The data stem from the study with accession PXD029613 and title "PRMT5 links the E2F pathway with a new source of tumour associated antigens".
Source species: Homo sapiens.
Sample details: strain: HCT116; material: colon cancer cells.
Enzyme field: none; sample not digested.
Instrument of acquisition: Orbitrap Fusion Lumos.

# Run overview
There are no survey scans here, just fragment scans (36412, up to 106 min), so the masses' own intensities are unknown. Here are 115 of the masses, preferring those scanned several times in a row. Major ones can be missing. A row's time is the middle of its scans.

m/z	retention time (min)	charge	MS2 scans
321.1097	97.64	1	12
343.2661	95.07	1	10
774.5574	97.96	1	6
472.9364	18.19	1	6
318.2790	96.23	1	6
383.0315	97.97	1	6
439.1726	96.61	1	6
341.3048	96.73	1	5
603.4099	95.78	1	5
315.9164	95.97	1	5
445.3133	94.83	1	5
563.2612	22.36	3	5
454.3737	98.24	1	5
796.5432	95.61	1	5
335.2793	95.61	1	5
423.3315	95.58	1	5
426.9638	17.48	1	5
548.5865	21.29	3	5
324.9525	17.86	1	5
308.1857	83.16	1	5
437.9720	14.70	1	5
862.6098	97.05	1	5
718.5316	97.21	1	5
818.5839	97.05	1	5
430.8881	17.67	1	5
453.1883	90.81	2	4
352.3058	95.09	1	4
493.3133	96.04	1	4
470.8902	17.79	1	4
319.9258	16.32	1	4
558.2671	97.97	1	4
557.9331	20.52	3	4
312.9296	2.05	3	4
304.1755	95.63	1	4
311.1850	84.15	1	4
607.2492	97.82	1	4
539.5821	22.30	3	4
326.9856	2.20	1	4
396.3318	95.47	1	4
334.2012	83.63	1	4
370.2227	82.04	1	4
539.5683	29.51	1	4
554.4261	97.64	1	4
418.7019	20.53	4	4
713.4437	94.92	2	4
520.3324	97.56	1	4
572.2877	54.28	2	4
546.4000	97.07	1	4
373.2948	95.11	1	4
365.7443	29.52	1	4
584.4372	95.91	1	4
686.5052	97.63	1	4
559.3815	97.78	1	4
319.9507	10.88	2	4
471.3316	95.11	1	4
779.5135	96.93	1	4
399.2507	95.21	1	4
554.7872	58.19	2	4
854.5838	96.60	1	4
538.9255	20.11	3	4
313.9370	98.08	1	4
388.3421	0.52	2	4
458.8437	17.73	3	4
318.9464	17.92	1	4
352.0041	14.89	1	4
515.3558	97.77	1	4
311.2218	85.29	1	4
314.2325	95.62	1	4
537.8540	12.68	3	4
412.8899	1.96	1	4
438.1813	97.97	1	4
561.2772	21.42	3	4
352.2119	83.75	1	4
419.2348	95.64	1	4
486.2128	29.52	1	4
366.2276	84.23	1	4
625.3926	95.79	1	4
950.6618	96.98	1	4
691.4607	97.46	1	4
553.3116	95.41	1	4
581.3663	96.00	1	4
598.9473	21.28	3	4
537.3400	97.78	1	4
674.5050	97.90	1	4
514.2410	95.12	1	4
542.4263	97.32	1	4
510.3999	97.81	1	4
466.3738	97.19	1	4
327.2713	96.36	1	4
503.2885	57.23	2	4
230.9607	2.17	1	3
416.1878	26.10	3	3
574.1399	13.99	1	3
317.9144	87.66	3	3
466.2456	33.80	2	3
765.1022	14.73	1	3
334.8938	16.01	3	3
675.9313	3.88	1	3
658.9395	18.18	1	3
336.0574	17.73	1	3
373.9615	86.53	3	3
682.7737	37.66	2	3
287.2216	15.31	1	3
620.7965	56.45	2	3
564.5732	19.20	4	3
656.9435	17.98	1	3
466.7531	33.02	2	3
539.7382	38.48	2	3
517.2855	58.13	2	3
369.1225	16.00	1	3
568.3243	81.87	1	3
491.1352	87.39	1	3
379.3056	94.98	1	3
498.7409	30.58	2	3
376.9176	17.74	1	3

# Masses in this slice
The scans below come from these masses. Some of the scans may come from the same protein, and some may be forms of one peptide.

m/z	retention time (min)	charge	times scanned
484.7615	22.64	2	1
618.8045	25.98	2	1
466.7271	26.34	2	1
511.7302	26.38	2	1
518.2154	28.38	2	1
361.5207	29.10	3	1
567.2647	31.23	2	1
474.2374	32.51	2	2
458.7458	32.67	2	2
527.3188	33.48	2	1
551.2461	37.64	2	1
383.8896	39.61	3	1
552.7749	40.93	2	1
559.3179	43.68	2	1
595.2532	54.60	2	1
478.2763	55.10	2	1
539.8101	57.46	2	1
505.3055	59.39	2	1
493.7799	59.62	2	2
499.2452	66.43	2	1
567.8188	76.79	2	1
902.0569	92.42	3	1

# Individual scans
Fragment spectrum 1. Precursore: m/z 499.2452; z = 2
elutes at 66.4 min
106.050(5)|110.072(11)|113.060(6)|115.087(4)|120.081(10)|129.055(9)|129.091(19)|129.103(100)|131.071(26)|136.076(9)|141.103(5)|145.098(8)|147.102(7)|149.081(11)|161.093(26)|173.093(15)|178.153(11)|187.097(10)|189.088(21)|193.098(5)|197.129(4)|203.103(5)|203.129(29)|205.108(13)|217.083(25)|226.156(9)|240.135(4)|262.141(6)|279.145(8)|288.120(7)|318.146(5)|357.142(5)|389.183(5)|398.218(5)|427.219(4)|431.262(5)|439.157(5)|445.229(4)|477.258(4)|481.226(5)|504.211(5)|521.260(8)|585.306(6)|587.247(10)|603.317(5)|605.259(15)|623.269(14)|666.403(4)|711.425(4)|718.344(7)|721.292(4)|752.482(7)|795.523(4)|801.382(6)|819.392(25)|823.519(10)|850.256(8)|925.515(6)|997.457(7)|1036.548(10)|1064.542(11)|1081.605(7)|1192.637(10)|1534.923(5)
Peaks accounted for:
| m/z | ion |
|---|---|
| 120.081 | immonium F |
| 161.093 | y2 |
| 189.088 | a2 |
| 217.083 | b2 |
| 262.141 | y3 |
| 288.120 | b3 |
| 357.142 | b4-18 |
| 504.211 | b5-18 |
| 605.259 | b6-18 |
| 623.269 | b6 |
| 718.344 | b7-18 |
| 819.392 | b8-18 |
Putative peptide: SEASFTLTAA (prob. 99%)
Protein: A-kinase anchor protein 12 (AKAP12, Q02952)

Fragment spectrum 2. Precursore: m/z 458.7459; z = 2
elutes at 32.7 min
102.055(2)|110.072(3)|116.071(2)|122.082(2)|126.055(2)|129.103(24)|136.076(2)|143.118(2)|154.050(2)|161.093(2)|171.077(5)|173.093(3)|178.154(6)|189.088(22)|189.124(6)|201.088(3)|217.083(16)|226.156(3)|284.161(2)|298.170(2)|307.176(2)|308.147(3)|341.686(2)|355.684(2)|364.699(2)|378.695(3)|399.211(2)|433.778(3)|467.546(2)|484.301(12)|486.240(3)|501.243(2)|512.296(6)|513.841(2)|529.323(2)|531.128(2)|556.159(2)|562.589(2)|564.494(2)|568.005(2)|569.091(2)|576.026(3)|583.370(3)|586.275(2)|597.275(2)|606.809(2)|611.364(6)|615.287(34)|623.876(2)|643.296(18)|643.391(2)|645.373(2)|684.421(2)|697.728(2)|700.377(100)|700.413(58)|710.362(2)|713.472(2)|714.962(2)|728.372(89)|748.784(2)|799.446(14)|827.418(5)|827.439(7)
Peaks accounted for:
| m/z | ion |
|---|---|
| 102.055 | immonium E |
| 189.088 | a2 |
| 189.124 | y2 |
| 217.083 | b2 |
| 308.147 | b6(2+) |
| 355.684 | b7-18(2+) |
| 399.211 | int GARN |
| 501.243 | b5 |
| 597.275 | b6-18 |
| 615.287 | b6 |
| 643.391 | y6 |
| 700.377 | a7 |
| 700.413 | y7 |
| 710.362 | b7-18 |
| 728.372 | b7 |
| 799.446 | a8 |
| 827.439 | b8 |
Putative peptide: SEGARNIVA (prob. 99%)
Protein: Flavin reductase (NADPH) (BLVRB, P30043)

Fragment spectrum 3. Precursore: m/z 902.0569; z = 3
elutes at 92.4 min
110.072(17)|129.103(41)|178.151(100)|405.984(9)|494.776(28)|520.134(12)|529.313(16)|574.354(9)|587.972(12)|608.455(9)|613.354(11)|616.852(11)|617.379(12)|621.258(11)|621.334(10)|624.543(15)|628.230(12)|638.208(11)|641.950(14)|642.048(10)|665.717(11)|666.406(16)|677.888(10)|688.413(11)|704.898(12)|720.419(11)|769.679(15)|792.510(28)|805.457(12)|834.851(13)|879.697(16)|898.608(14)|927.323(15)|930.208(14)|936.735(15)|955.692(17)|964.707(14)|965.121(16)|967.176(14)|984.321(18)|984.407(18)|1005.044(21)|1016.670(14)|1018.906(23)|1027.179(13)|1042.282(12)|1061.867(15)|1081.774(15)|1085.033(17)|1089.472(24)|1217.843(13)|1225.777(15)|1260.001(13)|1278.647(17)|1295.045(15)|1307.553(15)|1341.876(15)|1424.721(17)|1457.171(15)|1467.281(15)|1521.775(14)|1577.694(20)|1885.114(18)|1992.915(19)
Peaks accounted for: none made
Putative peptide: no confident match

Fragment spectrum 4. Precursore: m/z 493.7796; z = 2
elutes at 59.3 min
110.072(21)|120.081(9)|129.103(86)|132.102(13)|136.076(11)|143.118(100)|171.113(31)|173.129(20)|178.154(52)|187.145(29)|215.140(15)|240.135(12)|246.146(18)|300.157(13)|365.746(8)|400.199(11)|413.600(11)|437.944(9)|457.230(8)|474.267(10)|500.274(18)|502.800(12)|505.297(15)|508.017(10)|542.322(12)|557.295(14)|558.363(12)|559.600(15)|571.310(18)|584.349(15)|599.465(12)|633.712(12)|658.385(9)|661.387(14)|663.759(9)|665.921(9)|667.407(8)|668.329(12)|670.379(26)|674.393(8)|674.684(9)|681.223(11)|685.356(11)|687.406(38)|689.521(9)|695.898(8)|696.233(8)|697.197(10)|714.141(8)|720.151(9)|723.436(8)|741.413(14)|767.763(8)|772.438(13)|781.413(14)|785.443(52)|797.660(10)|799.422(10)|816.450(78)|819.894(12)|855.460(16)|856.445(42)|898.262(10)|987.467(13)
Peaks accounted for:
| m/z | ion |
|---|---|
| 132.102 | y1 |
| 143.118 | a2 |
| 171.113 | b2 |
| 246.146 | y2 |
| 300.157 | b3 |
| 500.274 | int LEEK |
| 557.295 | b5 |
| 558.363 | y5 |
| 670.379 | b6 |
| 687.406 | y6 |
| 741.413 | b7 |
| 799.422 | y7-17 |
| 816.450 | y7 |
| 855.460 | b8 |
Putative peptide: GLEEKIANL (prob. 99%)
Protein: Protein S100-A14 (S100A14, Q9HCY8)

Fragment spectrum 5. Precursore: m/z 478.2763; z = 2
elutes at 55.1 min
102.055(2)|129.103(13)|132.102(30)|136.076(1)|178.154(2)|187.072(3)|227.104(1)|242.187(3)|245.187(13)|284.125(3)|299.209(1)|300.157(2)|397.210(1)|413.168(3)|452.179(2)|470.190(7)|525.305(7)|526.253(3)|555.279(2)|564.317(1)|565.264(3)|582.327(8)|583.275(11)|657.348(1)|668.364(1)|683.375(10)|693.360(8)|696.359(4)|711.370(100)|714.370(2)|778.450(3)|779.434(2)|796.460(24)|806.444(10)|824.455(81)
Peaks accounted for:
| m/z | ion |
|---|---|
| 102.055 | immonium E |
| 132.102 | y1 |
| 187.072 | int EG |
| 227.104 | int PE |
| 242.187 | b2 |
| 245.187 | y2 |
| 284.125 | int GPE |
| 299.209 | b3 |
| 300.157 | int GEL |
| 397.210 | int LGPE |
| 413.168 | int PEGE |
| 525.305 | b5 |
| 526.253 | int PEGEL |
| 564.317 | b6-18 |
| 582.327 | b6 |
| 657.348 | y6 |
| 683.375 | a7 |
| 693.360 | b7-18 |
| 696.359 | y7-18 |
| 711.370 | b7 |
| 714.370 | y7 |
| 796.460 | a8 |
| 806.444 | b8-18 |
| 824.455 | b8 |
Putative peptide: KLGPEGELL (prob. 99%)
Protein: Neutral amino acid transporter B(0) (SLC1A5, Q15758)

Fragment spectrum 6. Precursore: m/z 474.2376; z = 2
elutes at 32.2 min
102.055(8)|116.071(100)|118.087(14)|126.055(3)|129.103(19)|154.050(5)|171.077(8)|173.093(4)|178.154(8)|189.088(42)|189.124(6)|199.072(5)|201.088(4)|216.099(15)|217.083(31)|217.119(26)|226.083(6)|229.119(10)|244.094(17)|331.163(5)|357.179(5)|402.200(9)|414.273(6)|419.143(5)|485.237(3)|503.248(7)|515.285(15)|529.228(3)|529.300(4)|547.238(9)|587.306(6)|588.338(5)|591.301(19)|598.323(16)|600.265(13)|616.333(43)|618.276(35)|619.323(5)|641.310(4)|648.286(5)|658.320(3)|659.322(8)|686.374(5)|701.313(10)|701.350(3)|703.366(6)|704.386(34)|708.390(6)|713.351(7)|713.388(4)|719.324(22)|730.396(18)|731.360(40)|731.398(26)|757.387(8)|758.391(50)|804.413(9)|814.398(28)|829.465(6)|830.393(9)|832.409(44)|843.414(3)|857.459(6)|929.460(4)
Peaks accounted for:
| m/z | ion |
|---|---|
| 102.055 | immonium E |
| 116.071 | y1 |
| 189.088 | a2 |
| 199.072 | b2-18 |
| 217.083 | b2 |
| 217.119 | y2 |
| 331.163 | int SDK |
| 357.179 | b7-18(2+) |
| 402.200 | int SDKA |
| 414.273 | int KAIT |
| 419.143 | b4 |
| 529.228 | b5-18 |
| 547.238 | b5 |
| 600.265 | b6-18 |
| 618.276 | b6 |
| 703.366 | a7 |
| 713.351 | b7-18 |
| 713.388 | y7-18 |
| 731.360 | b7 |
| 731.398 | y7 |
| 804.413 | a8 |
| 814.398 | b8-18 |
| 832.409 | b8 |
| 843.414 | y8-17 |
Putative peptide: SESDKAITP (prob. 99%)
Protein: A-kinase anchor protein 12 (AKAP12, Q02952)

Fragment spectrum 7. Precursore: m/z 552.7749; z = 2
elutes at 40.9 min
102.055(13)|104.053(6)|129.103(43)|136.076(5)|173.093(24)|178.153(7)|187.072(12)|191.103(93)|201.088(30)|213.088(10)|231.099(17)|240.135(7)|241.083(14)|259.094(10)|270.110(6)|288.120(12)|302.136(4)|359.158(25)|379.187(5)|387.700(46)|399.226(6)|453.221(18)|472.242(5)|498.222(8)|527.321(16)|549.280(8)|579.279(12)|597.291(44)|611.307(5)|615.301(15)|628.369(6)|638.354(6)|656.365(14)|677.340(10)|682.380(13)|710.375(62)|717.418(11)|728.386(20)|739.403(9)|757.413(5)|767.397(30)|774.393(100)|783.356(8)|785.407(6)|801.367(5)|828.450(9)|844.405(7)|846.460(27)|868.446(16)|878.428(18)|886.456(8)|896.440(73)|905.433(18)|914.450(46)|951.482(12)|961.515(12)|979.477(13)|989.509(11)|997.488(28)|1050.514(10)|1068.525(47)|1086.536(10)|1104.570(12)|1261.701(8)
Peaks accounted for:
| m/z | ion |
|---|---|
| 102.055 | a1 |
| 173.093 | y2-18 |
| 187.072 | int GE |
| 191.103 | y2 |
| 231.099 | a2 |
| 241.083 | b2-18 |
| 259.094 | b2 |
| 270.110 | int GET-18 |
| 288.120 | int GET |
| 302.136 | y3-18 |
| 359.158 | y4-18 |
| 399.226 | int VLGE |
| 472.242 | y5-18 |
| 498.222 | b4-18 |
| 597.291 | b5-18 |
| 615.301 | b5 |
| 710.375 | b6-18 |
| 717.418 | y7 |
| 728.386 | b6 |
| 757.413 | a7 |
| 767.397 | b7-18 |
| 785.407 | b7 |
| 828.450 | y8-18 |
| 846.460 | y8 |
| 886.456 | a8 |
| 896.440 | b8-18 |
| 914.450 | b8 |
| 997.488 | b9-18 |
Putative peptide: EEEKVLGETA (prob. 99%)
Protein: A-kinase anchor protein 12 (AKAP12, Q02952)
Apparently also in the isolation window: AEMPQNYRP, 2+, precursor 553.26. Ions: b2 201.088, y4 549.280, y5 677.340, y6 774.393, y7 905.433

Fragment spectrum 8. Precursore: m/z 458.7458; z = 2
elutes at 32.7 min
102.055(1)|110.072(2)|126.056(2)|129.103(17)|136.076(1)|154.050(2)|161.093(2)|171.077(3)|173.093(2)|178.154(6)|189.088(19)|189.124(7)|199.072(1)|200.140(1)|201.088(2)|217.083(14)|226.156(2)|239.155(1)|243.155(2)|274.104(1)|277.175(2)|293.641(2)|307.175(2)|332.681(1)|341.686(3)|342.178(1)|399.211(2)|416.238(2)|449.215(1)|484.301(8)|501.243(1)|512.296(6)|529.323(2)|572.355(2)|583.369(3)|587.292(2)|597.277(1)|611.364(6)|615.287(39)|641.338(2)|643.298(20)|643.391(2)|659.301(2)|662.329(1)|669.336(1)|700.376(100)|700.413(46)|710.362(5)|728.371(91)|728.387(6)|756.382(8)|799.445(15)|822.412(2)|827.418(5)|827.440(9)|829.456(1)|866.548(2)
The same precursor as scan 2 and at about the same time. The peaks in common include that scan's b2, b5, b6, b7, b8, y2, y6 and y7.
Peaks accounted for:
| m/z | ion |
|---|---|
| 102.055 | immonium E |
| 189.088 | a2 |
| 189.124 | y2 |
| 199.072 | b2-18 |
| 217.083 | b2 |
| 274.104 | b3 |
| 399.211 | int GARN |
| 501.243 | b5 |
| 572.355 | y5 |
| 587.292 | a6 |
| 597.277 | b6-18 |
| 615.287 | b6 |
| 643.391 | y6 |
| 700.376 | a7 |
| 700.413 | y7 |
| 710.362 | b7-18 |
| 728.371 | b7 |
| 799.445 | a8 |
| 827.440 | b8 |
| 829.456 | y8 |
Putative peptide: SEGARNIVA (prob. 99%)
Protein: Flavin reductase (NADPH) (BLVRB, P30043)

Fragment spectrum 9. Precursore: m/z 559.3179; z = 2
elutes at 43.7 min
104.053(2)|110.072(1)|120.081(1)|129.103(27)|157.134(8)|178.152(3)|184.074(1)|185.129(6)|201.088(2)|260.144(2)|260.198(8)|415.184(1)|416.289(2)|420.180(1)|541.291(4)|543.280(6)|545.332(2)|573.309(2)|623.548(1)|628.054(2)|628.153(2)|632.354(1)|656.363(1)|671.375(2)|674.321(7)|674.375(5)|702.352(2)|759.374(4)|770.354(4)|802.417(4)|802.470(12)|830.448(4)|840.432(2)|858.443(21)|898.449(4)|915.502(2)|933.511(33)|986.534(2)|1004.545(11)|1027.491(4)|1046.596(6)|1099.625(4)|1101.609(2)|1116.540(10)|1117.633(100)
Peaks accounted for:
| m/z | ion |
|---|---|
| 104.053 | immonium M |
| 157.134 | a2 |
| 185.129 | b2 |
| 260.198 | y2 |
| 415.184 | int EEGV |
| 416.289 | y4 |
| 545.332 | y5 |
| 573.309 | b5 |
| 656.363 | y6-18 |
| 674.375 | y6 |
| 702.352 | b6 |
| 759.374 | b7 |
| 802.470 | y7 |
| 830.448 | a8 |
| 840.432 | b8-18 |
| 858.443 | b8 |
| 915.502 | y8-18 |
| 933.511 | y8 |
| 986.534 | b9 |
| 1046.596 | y9 |
| 1117.633 | parent |
Putative peptide: ALMKEEGVKL (prob. 99%)
Protein: Activator of 90 kDa heat shock protein ATPase homolog 1 (AHSA1, O95433)

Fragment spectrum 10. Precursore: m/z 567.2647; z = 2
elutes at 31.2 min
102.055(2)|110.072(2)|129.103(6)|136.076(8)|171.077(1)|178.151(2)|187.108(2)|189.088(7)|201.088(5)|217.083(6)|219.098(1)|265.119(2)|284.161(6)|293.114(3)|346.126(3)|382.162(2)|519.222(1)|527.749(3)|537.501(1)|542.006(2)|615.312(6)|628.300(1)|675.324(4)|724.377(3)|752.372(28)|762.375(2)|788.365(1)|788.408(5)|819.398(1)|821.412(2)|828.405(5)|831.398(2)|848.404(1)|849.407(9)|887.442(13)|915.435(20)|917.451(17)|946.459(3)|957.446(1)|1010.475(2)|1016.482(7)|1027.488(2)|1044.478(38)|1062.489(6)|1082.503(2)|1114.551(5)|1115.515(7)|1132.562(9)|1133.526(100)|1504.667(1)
Peaks accounted for:
| m/z | ion |
|---|---|
| 102.055 | immonium E |
| 110.072 | immonium H |
| 136.076 | immonium Y |
| 189.088 | a2 |
| 201.088 | y2-18 |
| 217.083 | b2 |
| 219.098 | y2 |
| 265.119 | int YE-28 |
| 293.114 | int YE |
| 346.126 | b3 |
| 382.162 | y3 |
| 519.222 | y4 |
| 615.312 | b5 |
| 675.324 | y5 |
| 724.377 | a6 |
| 752.372 | b6 |
| 788.408 | y6 |
| 887.442 | a7 |
| 915.435 | b7 |
| 917.451 | y7 |
| 1016.482 | a8 |
| 1044.478 | b8 |
| 1133.526 | parent |
Putative peptide: SEELRHYEA (prob. 99%)
Protein: Protein patched homolog 1 (PTCH1, Q13635)

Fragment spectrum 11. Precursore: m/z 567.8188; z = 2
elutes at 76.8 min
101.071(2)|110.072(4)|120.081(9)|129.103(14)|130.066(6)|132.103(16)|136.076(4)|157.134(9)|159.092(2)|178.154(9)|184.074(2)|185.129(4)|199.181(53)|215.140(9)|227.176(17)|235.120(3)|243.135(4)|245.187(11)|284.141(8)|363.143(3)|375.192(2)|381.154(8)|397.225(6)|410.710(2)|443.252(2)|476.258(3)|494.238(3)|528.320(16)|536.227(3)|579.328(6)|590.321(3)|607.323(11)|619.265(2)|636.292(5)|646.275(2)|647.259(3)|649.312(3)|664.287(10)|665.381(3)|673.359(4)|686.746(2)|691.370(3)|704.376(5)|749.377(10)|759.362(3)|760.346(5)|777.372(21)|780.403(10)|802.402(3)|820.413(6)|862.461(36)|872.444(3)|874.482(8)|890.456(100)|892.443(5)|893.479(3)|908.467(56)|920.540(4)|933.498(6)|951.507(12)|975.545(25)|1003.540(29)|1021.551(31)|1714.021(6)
Peaks accounted for:
| m/z | ion |
|---|---|
| 101.071 | immonium Q |
| 110.072 | immonium H |
| 132.103 | y1 |
| 159.092 | immonium W |
| 199.181 | a2 |
| 227.176 | b2 |
| 235.120 | int HP |
| 245.187 | y2 |
| 284.141 | int PW |
| 381.154 | int QDH |
| 397.225 | int PWL |
| 494.238 | int LQDH |
| 528.320 | y4 |
| 536.227 | int DHPW |
| 579.328 | a5 |
| 607.323 | b5 |
| 665.381 | y5 |
| 704.376 | b6 |
| 780.403 | y6 |
| 862.461 | a7 |
| 872.444 | b7-18 |
| 890.456 | b7 |
| 908.467 | y7 |
| 975.545 | a8 |
| 1003.540 | b8 |
| 1021.551 | y8 |
Putative peptide: LLQDHPWLL (prob. 99%)
Protein: ATP-citrate synthase (ACLY, P53396)

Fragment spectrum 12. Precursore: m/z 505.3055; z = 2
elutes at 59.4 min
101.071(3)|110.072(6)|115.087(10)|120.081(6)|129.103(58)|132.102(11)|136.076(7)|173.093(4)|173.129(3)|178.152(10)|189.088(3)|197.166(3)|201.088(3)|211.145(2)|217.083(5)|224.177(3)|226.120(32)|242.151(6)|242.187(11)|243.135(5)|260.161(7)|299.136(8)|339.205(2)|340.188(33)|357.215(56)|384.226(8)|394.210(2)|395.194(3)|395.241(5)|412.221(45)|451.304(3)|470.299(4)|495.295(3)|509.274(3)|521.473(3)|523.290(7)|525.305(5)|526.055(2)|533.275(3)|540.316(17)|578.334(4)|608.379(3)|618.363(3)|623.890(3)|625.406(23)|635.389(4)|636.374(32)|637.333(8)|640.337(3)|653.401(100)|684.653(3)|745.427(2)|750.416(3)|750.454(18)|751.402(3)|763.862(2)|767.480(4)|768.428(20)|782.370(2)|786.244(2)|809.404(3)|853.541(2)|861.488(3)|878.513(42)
Peaks accounted for:
| m/z | ion |
|---|---|
| 101.071 | immonium Q |
| 132.102 | y1 |
| 211.145 | int LP |
| 224.177 | b2-18 |
| 226.120 | int PQ |
| 242.151 | y2-18 |
| 242.187 | b2 |
| 243.135 | y2-17 |
| 260.161 | y2 |
| 299.136 | int PSN |
| 339.205 | y3-18 |
| 340.188 | y3-17 |
| 357.215 | y3 |
| 412.221 | int LPSN |
| 470.299 | y4 |
| 509.274 | int PSNLP |
| 523.290 | b5-17 |
| 540.316 | b5 |
| 625.406 | a6 |
| 635.389 | b6-18 |
| 636.374 | b6-17 |
| 637.333 | int PSNLPQ |
| 653.401 | b6 |
| 750.416 | y7-18 |
| 750.454 | b7 |
| 751.402 | y7-17 |
| 768.428 | y7 |
| 861.488 | b8-17 |
| 878.513 | b8 |
Putative peptide: KLPSNLPQL (prob. 99%)
Protein: Protein SDA1 homolog (SDAD1, Q9NVU7)

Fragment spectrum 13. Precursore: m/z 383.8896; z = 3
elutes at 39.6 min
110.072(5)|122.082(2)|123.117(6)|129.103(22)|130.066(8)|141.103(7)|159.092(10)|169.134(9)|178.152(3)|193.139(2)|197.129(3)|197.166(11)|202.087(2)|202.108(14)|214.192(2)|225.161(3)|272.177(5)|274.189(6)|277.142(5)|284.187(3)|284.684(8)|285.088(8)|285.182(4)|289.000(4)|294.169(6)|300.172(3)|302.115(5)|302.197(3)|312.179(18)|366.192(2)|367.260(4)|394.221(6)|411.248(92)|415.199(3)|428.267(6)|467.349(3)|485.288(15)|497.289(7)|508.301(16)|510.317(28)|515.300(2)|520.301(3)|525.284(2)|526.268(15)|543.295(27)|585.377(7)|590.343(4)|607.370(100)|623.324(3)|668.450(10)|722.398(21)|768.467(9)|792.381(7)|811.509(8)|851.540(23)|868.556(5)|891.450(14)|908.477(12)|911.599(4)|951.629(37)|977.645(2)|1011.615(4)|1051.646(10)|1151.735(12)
Peaks accounted for:
| m/z | ion |
|---|---|
| 110.072 | immonium H |
| 159.092 | immonium W |
| 169.134 | int PV-28 |
| 197.129 | int PV |
| 214.192 | a2 |
| 225.161 | b2-17 |
| 272.177 | int IW-28 |
| 274.189 | y2 |
| 294.169 | int HR |
| 300.172 | int IW |
| 302.115 | int WD |
| 394.221 | y3-17 |
| 411.248 | y3 |
| 415.199 | int IWD |
| 428.267 | b3 |
| 510.317 | y4 |
| 515.300 | a4 |
| 525.284 | b4-18 |
| 526.268 | b4-17 |
| 543.295 | b4 |
| 590.343 | y5-17 |
| 607.370 | y5 |
| 623.324 | b5-17 |
| 722.398 | y6 |
| 891.450 | y7-17 |
| 908.477 | y7 |
Putative peptide: KIWDPVHRV (prob. 99%)
Protein: Tripeptidyl-peptidase 2 (TPP2, P29144)

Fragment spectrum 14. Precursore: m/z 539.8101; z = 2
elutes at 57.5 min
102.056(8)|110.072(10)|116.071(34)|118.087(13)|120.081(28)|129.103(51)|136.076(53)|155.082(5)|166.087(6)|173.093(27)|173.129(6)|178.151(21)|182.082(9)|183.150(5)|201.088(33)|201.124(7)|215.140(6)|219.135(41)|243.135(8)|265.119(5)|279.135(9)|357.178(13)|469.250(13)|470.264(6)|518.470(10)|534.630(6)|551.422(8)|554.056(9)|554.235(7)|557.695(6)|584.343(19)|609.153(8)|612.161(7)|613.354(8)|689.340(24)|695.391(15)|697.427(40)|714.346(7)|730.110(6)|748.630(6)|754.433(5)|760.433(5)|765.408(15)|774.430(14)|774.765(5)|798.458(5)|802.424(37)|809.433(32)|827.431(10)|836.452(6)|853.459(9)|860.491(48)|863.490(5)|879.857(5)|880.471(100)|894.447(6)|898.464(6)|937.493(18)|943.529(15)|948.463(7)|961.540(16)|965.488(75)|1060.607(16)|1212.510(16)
Peaks accounted for:
| m/z | ion |
|---|---|
| 102.056 | immonium E |
| 118.087 | y1 |
| 136.076 | immonium Y |
| 201.124 | y2-18 |
| 219.135 | y2 |
| 357.178 | int LNE |
| 470.264 | int LNEL |
| 584.343 | b5 |
| 697.427 | b6 |
| 860.491 | b7 |
| 943.529 | b8-18 |
| 961.540 | b8 |
Putative peptide: KVLNELYTV (prob. 99%)
Protein: SLIT-ROBO Rho GTPase-activating protein 1 (SRGAP1, Q7Z6B7)

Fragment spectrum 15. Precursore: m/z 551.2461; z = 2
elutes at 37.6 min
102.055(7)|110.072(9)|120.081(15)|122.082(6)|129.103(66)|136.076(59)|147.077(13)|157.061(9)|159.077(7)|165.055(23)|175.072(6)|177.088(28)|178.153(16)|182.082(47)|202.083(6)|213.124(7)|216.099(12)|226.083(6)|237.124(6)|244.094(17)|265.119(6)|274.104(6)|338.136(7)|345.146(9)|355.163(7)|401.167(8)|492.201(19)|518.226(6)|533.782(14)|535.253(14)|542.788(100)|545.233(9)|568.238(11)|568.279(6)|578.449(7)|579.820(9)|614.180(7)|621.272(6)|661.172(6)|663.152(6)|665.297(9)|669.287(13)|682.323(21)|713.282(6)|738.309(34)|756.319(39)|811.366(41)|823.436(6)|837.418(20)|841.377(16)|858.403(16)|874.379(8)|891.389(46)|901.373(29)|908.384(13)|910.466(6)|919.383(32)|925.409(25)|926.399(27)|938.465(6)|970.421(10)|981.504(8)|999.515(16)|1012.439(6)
Peaks accounted for:
| m/z | ion |
|---|---|
| 102.055 | immonium E |
| 120.081 | immonium F |
| 136.076 | immonium Y |
| 159.077 | y2-18 |
| 177.088 | y2 |
| 216.099 | a2 |
| 226.083 | b2-18 |
| 244.094 | b2 |
| 274.104 | y3-17 |
| 355.163 | b3-17 |
| 518.226 | b4-17 |
| 535.253 | b4 |
| 568.279 | int EKYF |
| 665.297 | b5-17 |
| 682.323 | b5 |
| 713.282 | y6-17 |
| 811.366 | b6 |
| 841.377 | y7-17 |
| 858.403 | y7 |
| 908.384 | b7-17 |
| 925.409 | b7 |
| 970.421 | y8-17 |
| 1012.439 | b8 |
Putative peptide: NEKYFENSA (prob. 99%)
Protein: Centrosomal protein of 295 kDa (CEP295, Q9C0D2)

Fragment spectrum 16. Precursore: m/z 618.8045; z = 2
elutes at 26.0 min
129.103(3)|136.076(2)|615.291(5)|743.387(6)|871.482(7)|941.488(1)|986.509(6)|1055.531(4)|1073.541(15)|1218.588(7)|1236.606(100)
Peaks accounted for:
| m/z | ion |
|---|---|
| 136.076 | immonium Y |
| 615.291 | y4 |
| 743.387 | y5 |
| 871.482 | y6 |
| 941.488 | b7 |
| 986.509 | y7 |
| 1055.531 | b8 |
| 1073.541 | y8 |
| 1236.606 | parent |
Putative peptide: YSDKKYRNY (prob. 99%)
Protein: Sphingosine-1-phosphate lyase 1 (SGPL1, O95470)

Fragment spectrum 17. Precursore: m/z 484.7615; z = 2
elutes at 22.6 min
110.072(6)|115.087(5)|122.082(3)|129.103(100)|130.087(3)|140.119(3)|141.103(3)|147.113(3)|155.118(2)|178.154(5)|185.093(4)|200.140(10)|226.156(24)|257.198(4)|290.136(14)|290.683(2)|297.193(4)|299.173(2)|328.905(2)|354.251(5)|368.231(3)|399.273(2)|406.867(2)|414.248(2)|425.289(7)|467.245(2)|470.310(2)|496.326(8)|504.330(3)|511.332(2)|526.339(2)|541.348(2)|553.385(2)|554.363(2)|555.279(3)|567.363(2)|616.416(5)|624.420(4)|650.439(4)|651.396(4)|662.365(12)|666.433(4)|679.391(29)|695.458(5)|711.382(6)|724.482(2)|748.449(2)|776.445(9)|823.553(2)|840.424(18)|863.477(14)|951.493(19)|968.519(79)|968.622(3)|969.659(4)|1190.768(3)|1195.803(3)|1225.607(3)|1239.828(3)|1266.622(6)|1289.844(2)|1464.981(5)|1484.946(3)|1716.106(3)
Peaks accounted for:
| m/z | ion |
|---|---|
| 290.136 | y3 |
| 414.248 | b3 |
| 555.279 | y6 |
| 651.396 | a6 |
| 662.365 | b6-17 |
| 679.391 | b6 |
| 711.382 | y7 |
| 748.449 | a7 |
| 776.445 | b7 |
| 840.424 | y8 |
| 863.477 | b8 |
| 968.519 | parent |
Putative peptide: KERPPAPSS (prob. 99%)
Protein: A-kinase anchor protein 12 (AKAP12, Q02952)

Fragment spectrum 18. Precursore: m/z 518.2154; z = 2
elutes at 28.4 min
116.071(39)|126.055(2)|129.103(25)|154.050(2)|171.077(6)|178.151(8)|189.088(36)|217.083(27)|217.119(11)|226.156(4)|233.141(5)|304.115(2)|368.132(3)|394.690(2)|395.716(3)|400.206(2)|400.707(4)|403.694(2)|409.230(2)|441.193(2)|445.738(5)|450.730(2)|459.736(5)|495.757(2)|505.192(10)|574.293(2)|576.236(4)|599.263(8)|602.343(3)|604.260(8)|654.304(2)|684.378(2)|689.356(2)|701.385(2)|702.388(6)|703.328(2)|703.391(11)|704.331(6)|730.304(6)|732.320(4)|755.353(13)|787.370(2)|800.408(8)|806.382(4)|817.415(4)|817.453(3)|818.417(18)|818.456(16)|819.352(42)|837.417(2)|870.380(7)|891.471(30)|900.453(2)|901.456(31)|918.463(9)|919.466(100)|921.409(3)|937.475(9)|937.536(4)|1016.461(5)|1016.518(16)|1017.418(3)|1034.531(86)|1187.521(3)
Peaks accounted for:
| m/z | ion |
|---|---|
| 189.088 | a2 |
| 217.083 | b2 |
| 304.115 | b3 |
| 368.132 | y3 |
| 441.193 | y4-64 |
| 505.192 | y4 |
| 604.260 | y5 |
| 732.320 | y6 |
| 755.353 | y7-64 |
| 819.352 | y7 |
Putative peptide: SESQVHM[+15.9949]MA (prob. 55%) or SESQVHMM[+15.9949]A (prob. 40%)
Protein: A-kinase anchor protein 12 (AKAP12, Q02952)

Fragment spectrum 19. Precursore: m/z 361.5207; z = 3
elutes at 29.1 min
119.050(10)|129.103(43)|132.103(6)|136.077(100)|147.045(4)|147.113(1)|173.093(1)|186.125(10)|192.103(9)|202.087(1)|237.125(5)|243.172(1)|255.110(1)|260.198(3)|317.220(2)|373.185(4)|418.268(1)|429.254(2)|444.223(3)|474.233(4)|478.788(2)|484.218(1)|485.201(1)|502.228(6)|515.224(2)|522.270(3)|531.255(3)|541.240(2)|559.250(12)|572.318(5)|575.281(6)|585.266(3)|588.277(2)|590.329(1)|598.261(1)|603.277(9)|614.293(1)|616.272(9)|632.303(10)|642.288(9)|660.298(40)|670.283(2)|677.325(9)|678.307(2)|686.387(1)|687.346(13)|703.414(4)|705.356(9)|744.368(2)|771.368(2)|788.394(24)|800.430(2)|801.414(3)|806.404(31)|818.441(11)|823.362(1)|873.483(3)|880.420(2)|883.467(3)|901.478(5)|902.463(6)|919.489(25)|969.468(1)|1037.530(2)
Peaks accounted for:
| m/z | ion |
|---|---|
| 132.103 | y1 |
| 136.077 | immonium Y |
| 237.125 | a2 |
| 243.172 | y2-17 |
| 260.198 | y2 |
| 317.220 | y3 |
| 373.185 | int TDR |
| 418.268 | y4 |
| 444.223 | int RETG |
| 502.228 | int TDRE |
| 686.387 | y6-17 |
| 703.414 | y6 |
| 800.430 | y7-18 |
| 801.414 | y7-17 |
| 818.441 | y7 |
| 823.362 | b7 |
| 901.478 | y8-18 |
| 902.463 | y8-17 |
| 919.489 | y8 |
Putative peptide: YTDRETGKL (prob. 99%)
Protein: RNA-binding protein FUS (FUS, P35637)

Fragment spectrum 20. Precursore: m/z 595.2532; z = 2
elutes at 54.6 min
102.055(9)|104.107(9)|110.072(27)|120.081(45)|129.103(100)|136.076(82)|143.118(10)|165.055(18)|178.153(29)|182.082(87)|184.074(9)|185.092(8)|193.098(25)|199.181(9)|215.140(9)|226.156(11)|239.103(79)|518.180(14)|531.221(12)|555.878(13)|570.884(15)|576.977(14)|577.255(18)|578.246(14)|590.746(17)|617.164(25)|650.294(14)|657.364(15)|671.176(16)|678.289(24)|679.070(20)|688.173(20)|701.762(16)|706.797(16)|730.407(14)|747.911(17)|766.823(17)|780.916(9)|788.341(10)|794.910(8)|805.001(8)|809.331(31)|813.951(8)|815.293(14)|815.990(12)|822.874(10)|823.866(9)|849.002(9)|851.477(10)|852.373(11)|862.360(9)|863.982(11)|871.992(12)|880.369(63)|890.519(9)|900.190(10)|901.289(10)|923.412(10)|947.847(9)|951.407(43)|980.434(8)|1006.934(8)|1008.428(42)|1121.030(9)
Peaks accounted for:
| m/z | ion |
|---|---|
| 102.055 | immonium E |
| 110.072 | immonium H |
| 120.081 | immonium F |
| 136.076 | immonium Y |
| 182.082 | y1 |
| 239.103 | y2 |
| 531.221 | b4 |
| 650.294 | a5 |
| 678.289 | b5 |
| 809.331 | b6 |
| 852.373 | a7 |
| 862.360 | b7-18 |
| 880.369 | b7 |
| 923.412 | a8 |
| 951.407 | b8 |
| 980.434 | a9 |
| 1008.428 | b9 |
Putative peptide: YTEHFMAAGY (prob. 99%)
Protein: Ephrin type-A receptor 2 (EPHA2, P29317)

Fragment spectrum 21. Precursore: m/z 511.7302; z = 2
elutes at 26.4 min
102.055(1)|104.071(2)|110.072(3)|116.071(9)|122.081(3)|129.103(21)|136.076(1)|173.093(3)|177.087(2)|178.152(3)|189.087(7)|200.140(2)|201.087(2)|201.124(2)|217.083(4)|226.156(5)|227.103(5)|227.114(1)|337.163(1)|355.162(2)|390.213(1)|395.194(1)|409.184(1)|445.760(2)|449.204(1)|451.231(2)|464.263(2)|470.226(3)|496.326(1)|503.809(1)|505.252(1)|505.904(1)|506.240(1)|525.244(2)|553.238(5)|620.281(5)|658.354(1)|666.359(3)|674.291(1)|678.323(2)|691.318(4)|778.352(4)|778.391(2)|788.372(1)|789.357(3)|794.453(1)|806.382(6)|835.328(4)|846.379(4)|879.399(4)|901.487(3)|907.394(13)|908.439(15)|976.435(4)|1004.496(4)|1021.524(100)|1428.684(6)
Peaks accounted for:
| m/z | ion |
|---|---|
| 102.055 | immonium E |
| 110.072 | immonium H |
| 116.071 | y1 |
| 189.087 | a2 |
| 217.083 | b2 |
| 227.103 | y2-18 |
| 337.163 | int QAH |
| 355.162 | y3-18 |
| 470.226 | y4 |
| 525.244 | a5 |
| 553.238 | b5 |
| 678.323 | y6 |
| 778.352 | b7 |
| 788.372 | y7-18 |
| 789.357 | y7-17 |
| 806.382 | y7 |
| 879.399 | a8 |
| 907.394 | b8 |
Putative peptide: SEQAHPQEP (prob. 99%)
Protein: A-kinase anchor protein 12 (AKAP12, Q02952)

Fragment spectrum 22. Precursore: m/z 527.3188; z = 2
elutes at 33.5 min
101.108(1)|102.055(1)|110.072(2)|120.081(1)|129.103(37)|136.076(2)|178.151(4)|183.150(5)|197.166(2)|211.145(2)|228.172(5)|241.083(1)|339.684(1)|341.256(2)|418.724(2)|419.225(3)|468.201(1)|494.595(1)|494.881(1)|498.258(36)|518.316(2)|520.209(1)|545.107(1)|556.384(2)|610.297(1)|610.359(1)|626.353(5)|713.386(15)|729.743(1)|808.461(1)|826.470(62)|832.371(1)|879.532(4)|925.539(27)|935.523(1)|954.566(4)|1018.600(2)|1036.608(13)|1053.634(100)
Peaks accounted for:
| m/z | ion |
|---|---|
| 101.108 | a1 |
| 102.055 | immonium E |
| 211.145 | b2-17 |
| 228.172 | b2 |
| 341.256 | b3 |
| 498.258 | y5 |
| 518.316 | parent-18(2+) |
| 556.384 | b5 |
| 626.353 | y6 |
| 713.386 | y7 |
| 808.461 | y8-18 |
| 826.470 | y8 |
| 879.532 | b8 |
| 925.539 | y9 |
| 1053.634 | parent |
Putative peptide: KVLSKPPEGV (prob. 99%)
Protein: A-kinase anchor protein 12 (AKAP12, Q02952)

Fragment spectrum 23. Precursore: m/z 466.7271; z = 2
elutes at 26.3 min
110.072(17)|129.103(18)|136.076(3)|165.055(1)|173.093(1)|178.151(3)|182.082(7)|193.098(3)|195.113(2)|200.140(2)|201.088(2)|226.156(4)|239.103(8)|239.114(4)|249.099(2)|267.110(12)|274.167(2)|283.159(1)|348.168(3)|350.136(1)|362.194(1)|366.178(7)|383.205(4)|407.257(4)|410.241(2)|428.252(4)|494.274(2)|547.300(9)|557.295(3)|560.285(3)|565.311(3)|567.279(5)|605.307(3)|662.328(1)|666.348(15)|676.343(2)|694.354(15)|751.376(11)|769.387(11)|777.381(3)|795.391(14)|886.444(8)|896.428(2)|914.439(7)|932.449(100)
Peaks accounted for:
| m/z | ion |
|---|---|
| 110.072 | immonium H |
| 136.076 | immonium Y |
| 173.093 | int AE-28 |
| 182.082 | y1 |
| 200.140 | int KA |
| 201.088 | int AE |
| 239.103 | y2 |
| 239.114 | a2 |
| 249.099 | b2-18 |
| 267.110 | b2 |
| 283.159 | b5(2+) |
| 348.168 | b3-18 |
| 350.136 | y3-18 |
| 366.178 | b3 |
| 428.252 | int EVKA |
| 494.274 | b4 |
| 547.300 | b5-18 |
| 565.311 | b5 |
| 567.279 | y5 |
| 666.348 | y6 |
| 676.343 | b6-18 |
| 694.354 | b6 |
| 751.376 | b7 |
| 777.381 | y7-18 |
| 795.391 | y7 |
| 932.449 | parent |
Putative peptide: HEVKAEGY (prob. 99%)
Protein: Serine/threonine-protein phosphatase 5 (PPP5C, P53041)

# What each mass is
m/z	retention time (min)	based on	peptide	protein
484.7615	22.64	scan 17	KERPPAPSS	AKAP12
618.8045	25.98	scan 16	YSDKKYRNY	SGPL1
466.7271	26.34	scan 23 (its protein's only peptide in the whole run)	HEVKAEGY	PPP5C (rests on one peptide)
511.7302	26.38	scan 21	SEQAHPQEP	AKAP12
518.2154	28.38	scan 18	SESQVHM[+15.9949]MA (site uncertain)	AKAP12
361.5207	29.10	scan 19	YTDRETGKL	FUS
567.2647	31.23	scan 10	SEELRHYEA	PTCH1
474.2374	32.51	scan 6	SESDKAITP	AKAP12
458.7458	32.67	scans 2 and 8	SEGARNIVA	BLVRB
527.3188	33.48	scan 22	KVLSKPPEGV	AKAP12
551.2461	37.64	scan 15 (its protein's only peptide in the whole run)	NEKYFENSA	CEP295 (rests on one peptide)
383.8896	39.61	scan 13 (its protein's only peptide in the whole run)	KIWDPVHRV	TPP2 (rests on one peptide)
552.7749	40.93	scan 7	EEEKVLGETA	AKAP12
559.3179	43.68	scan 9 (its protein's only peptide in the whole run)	ALMKEEGVKL	AHSA1 (rests on one peptide)
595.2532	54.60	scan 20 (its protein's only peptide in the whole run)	YTEHFMAAGY	EPHA2 (rests on one peptide)
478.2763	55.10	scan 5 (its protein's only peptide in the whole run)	KLGPEGELL	SLC1A5 (rests on one peptide)
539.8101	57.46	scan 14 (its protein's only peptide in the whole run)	KVLNELYTV	SRGAP1 (rests on one peptide)
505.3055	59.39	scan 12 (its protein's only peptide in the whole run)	KLPSNLPQL	SDAD1 (rests on one peptide)
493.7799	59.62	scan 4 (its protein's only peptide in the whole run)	GLEEKIANL	S100A14 (rests on one peptide)
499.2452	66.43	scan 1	SEASFTLTAA	AKAP12
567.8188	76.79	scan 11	LLQDHPWLL	ACLY
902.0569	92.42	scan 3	unknown	-

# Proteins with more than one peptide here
- Scans 1, 6, 7, 17, 18, 21 and 22: 7 peptides of A-kinase anchor protein 12 (AKAP12, Q02952). These scans cover residues 353-361, 487-496, 885-893, 1218-1226, 1415-1424, 1426-1435 and 1753-1761 of its 1782 residues.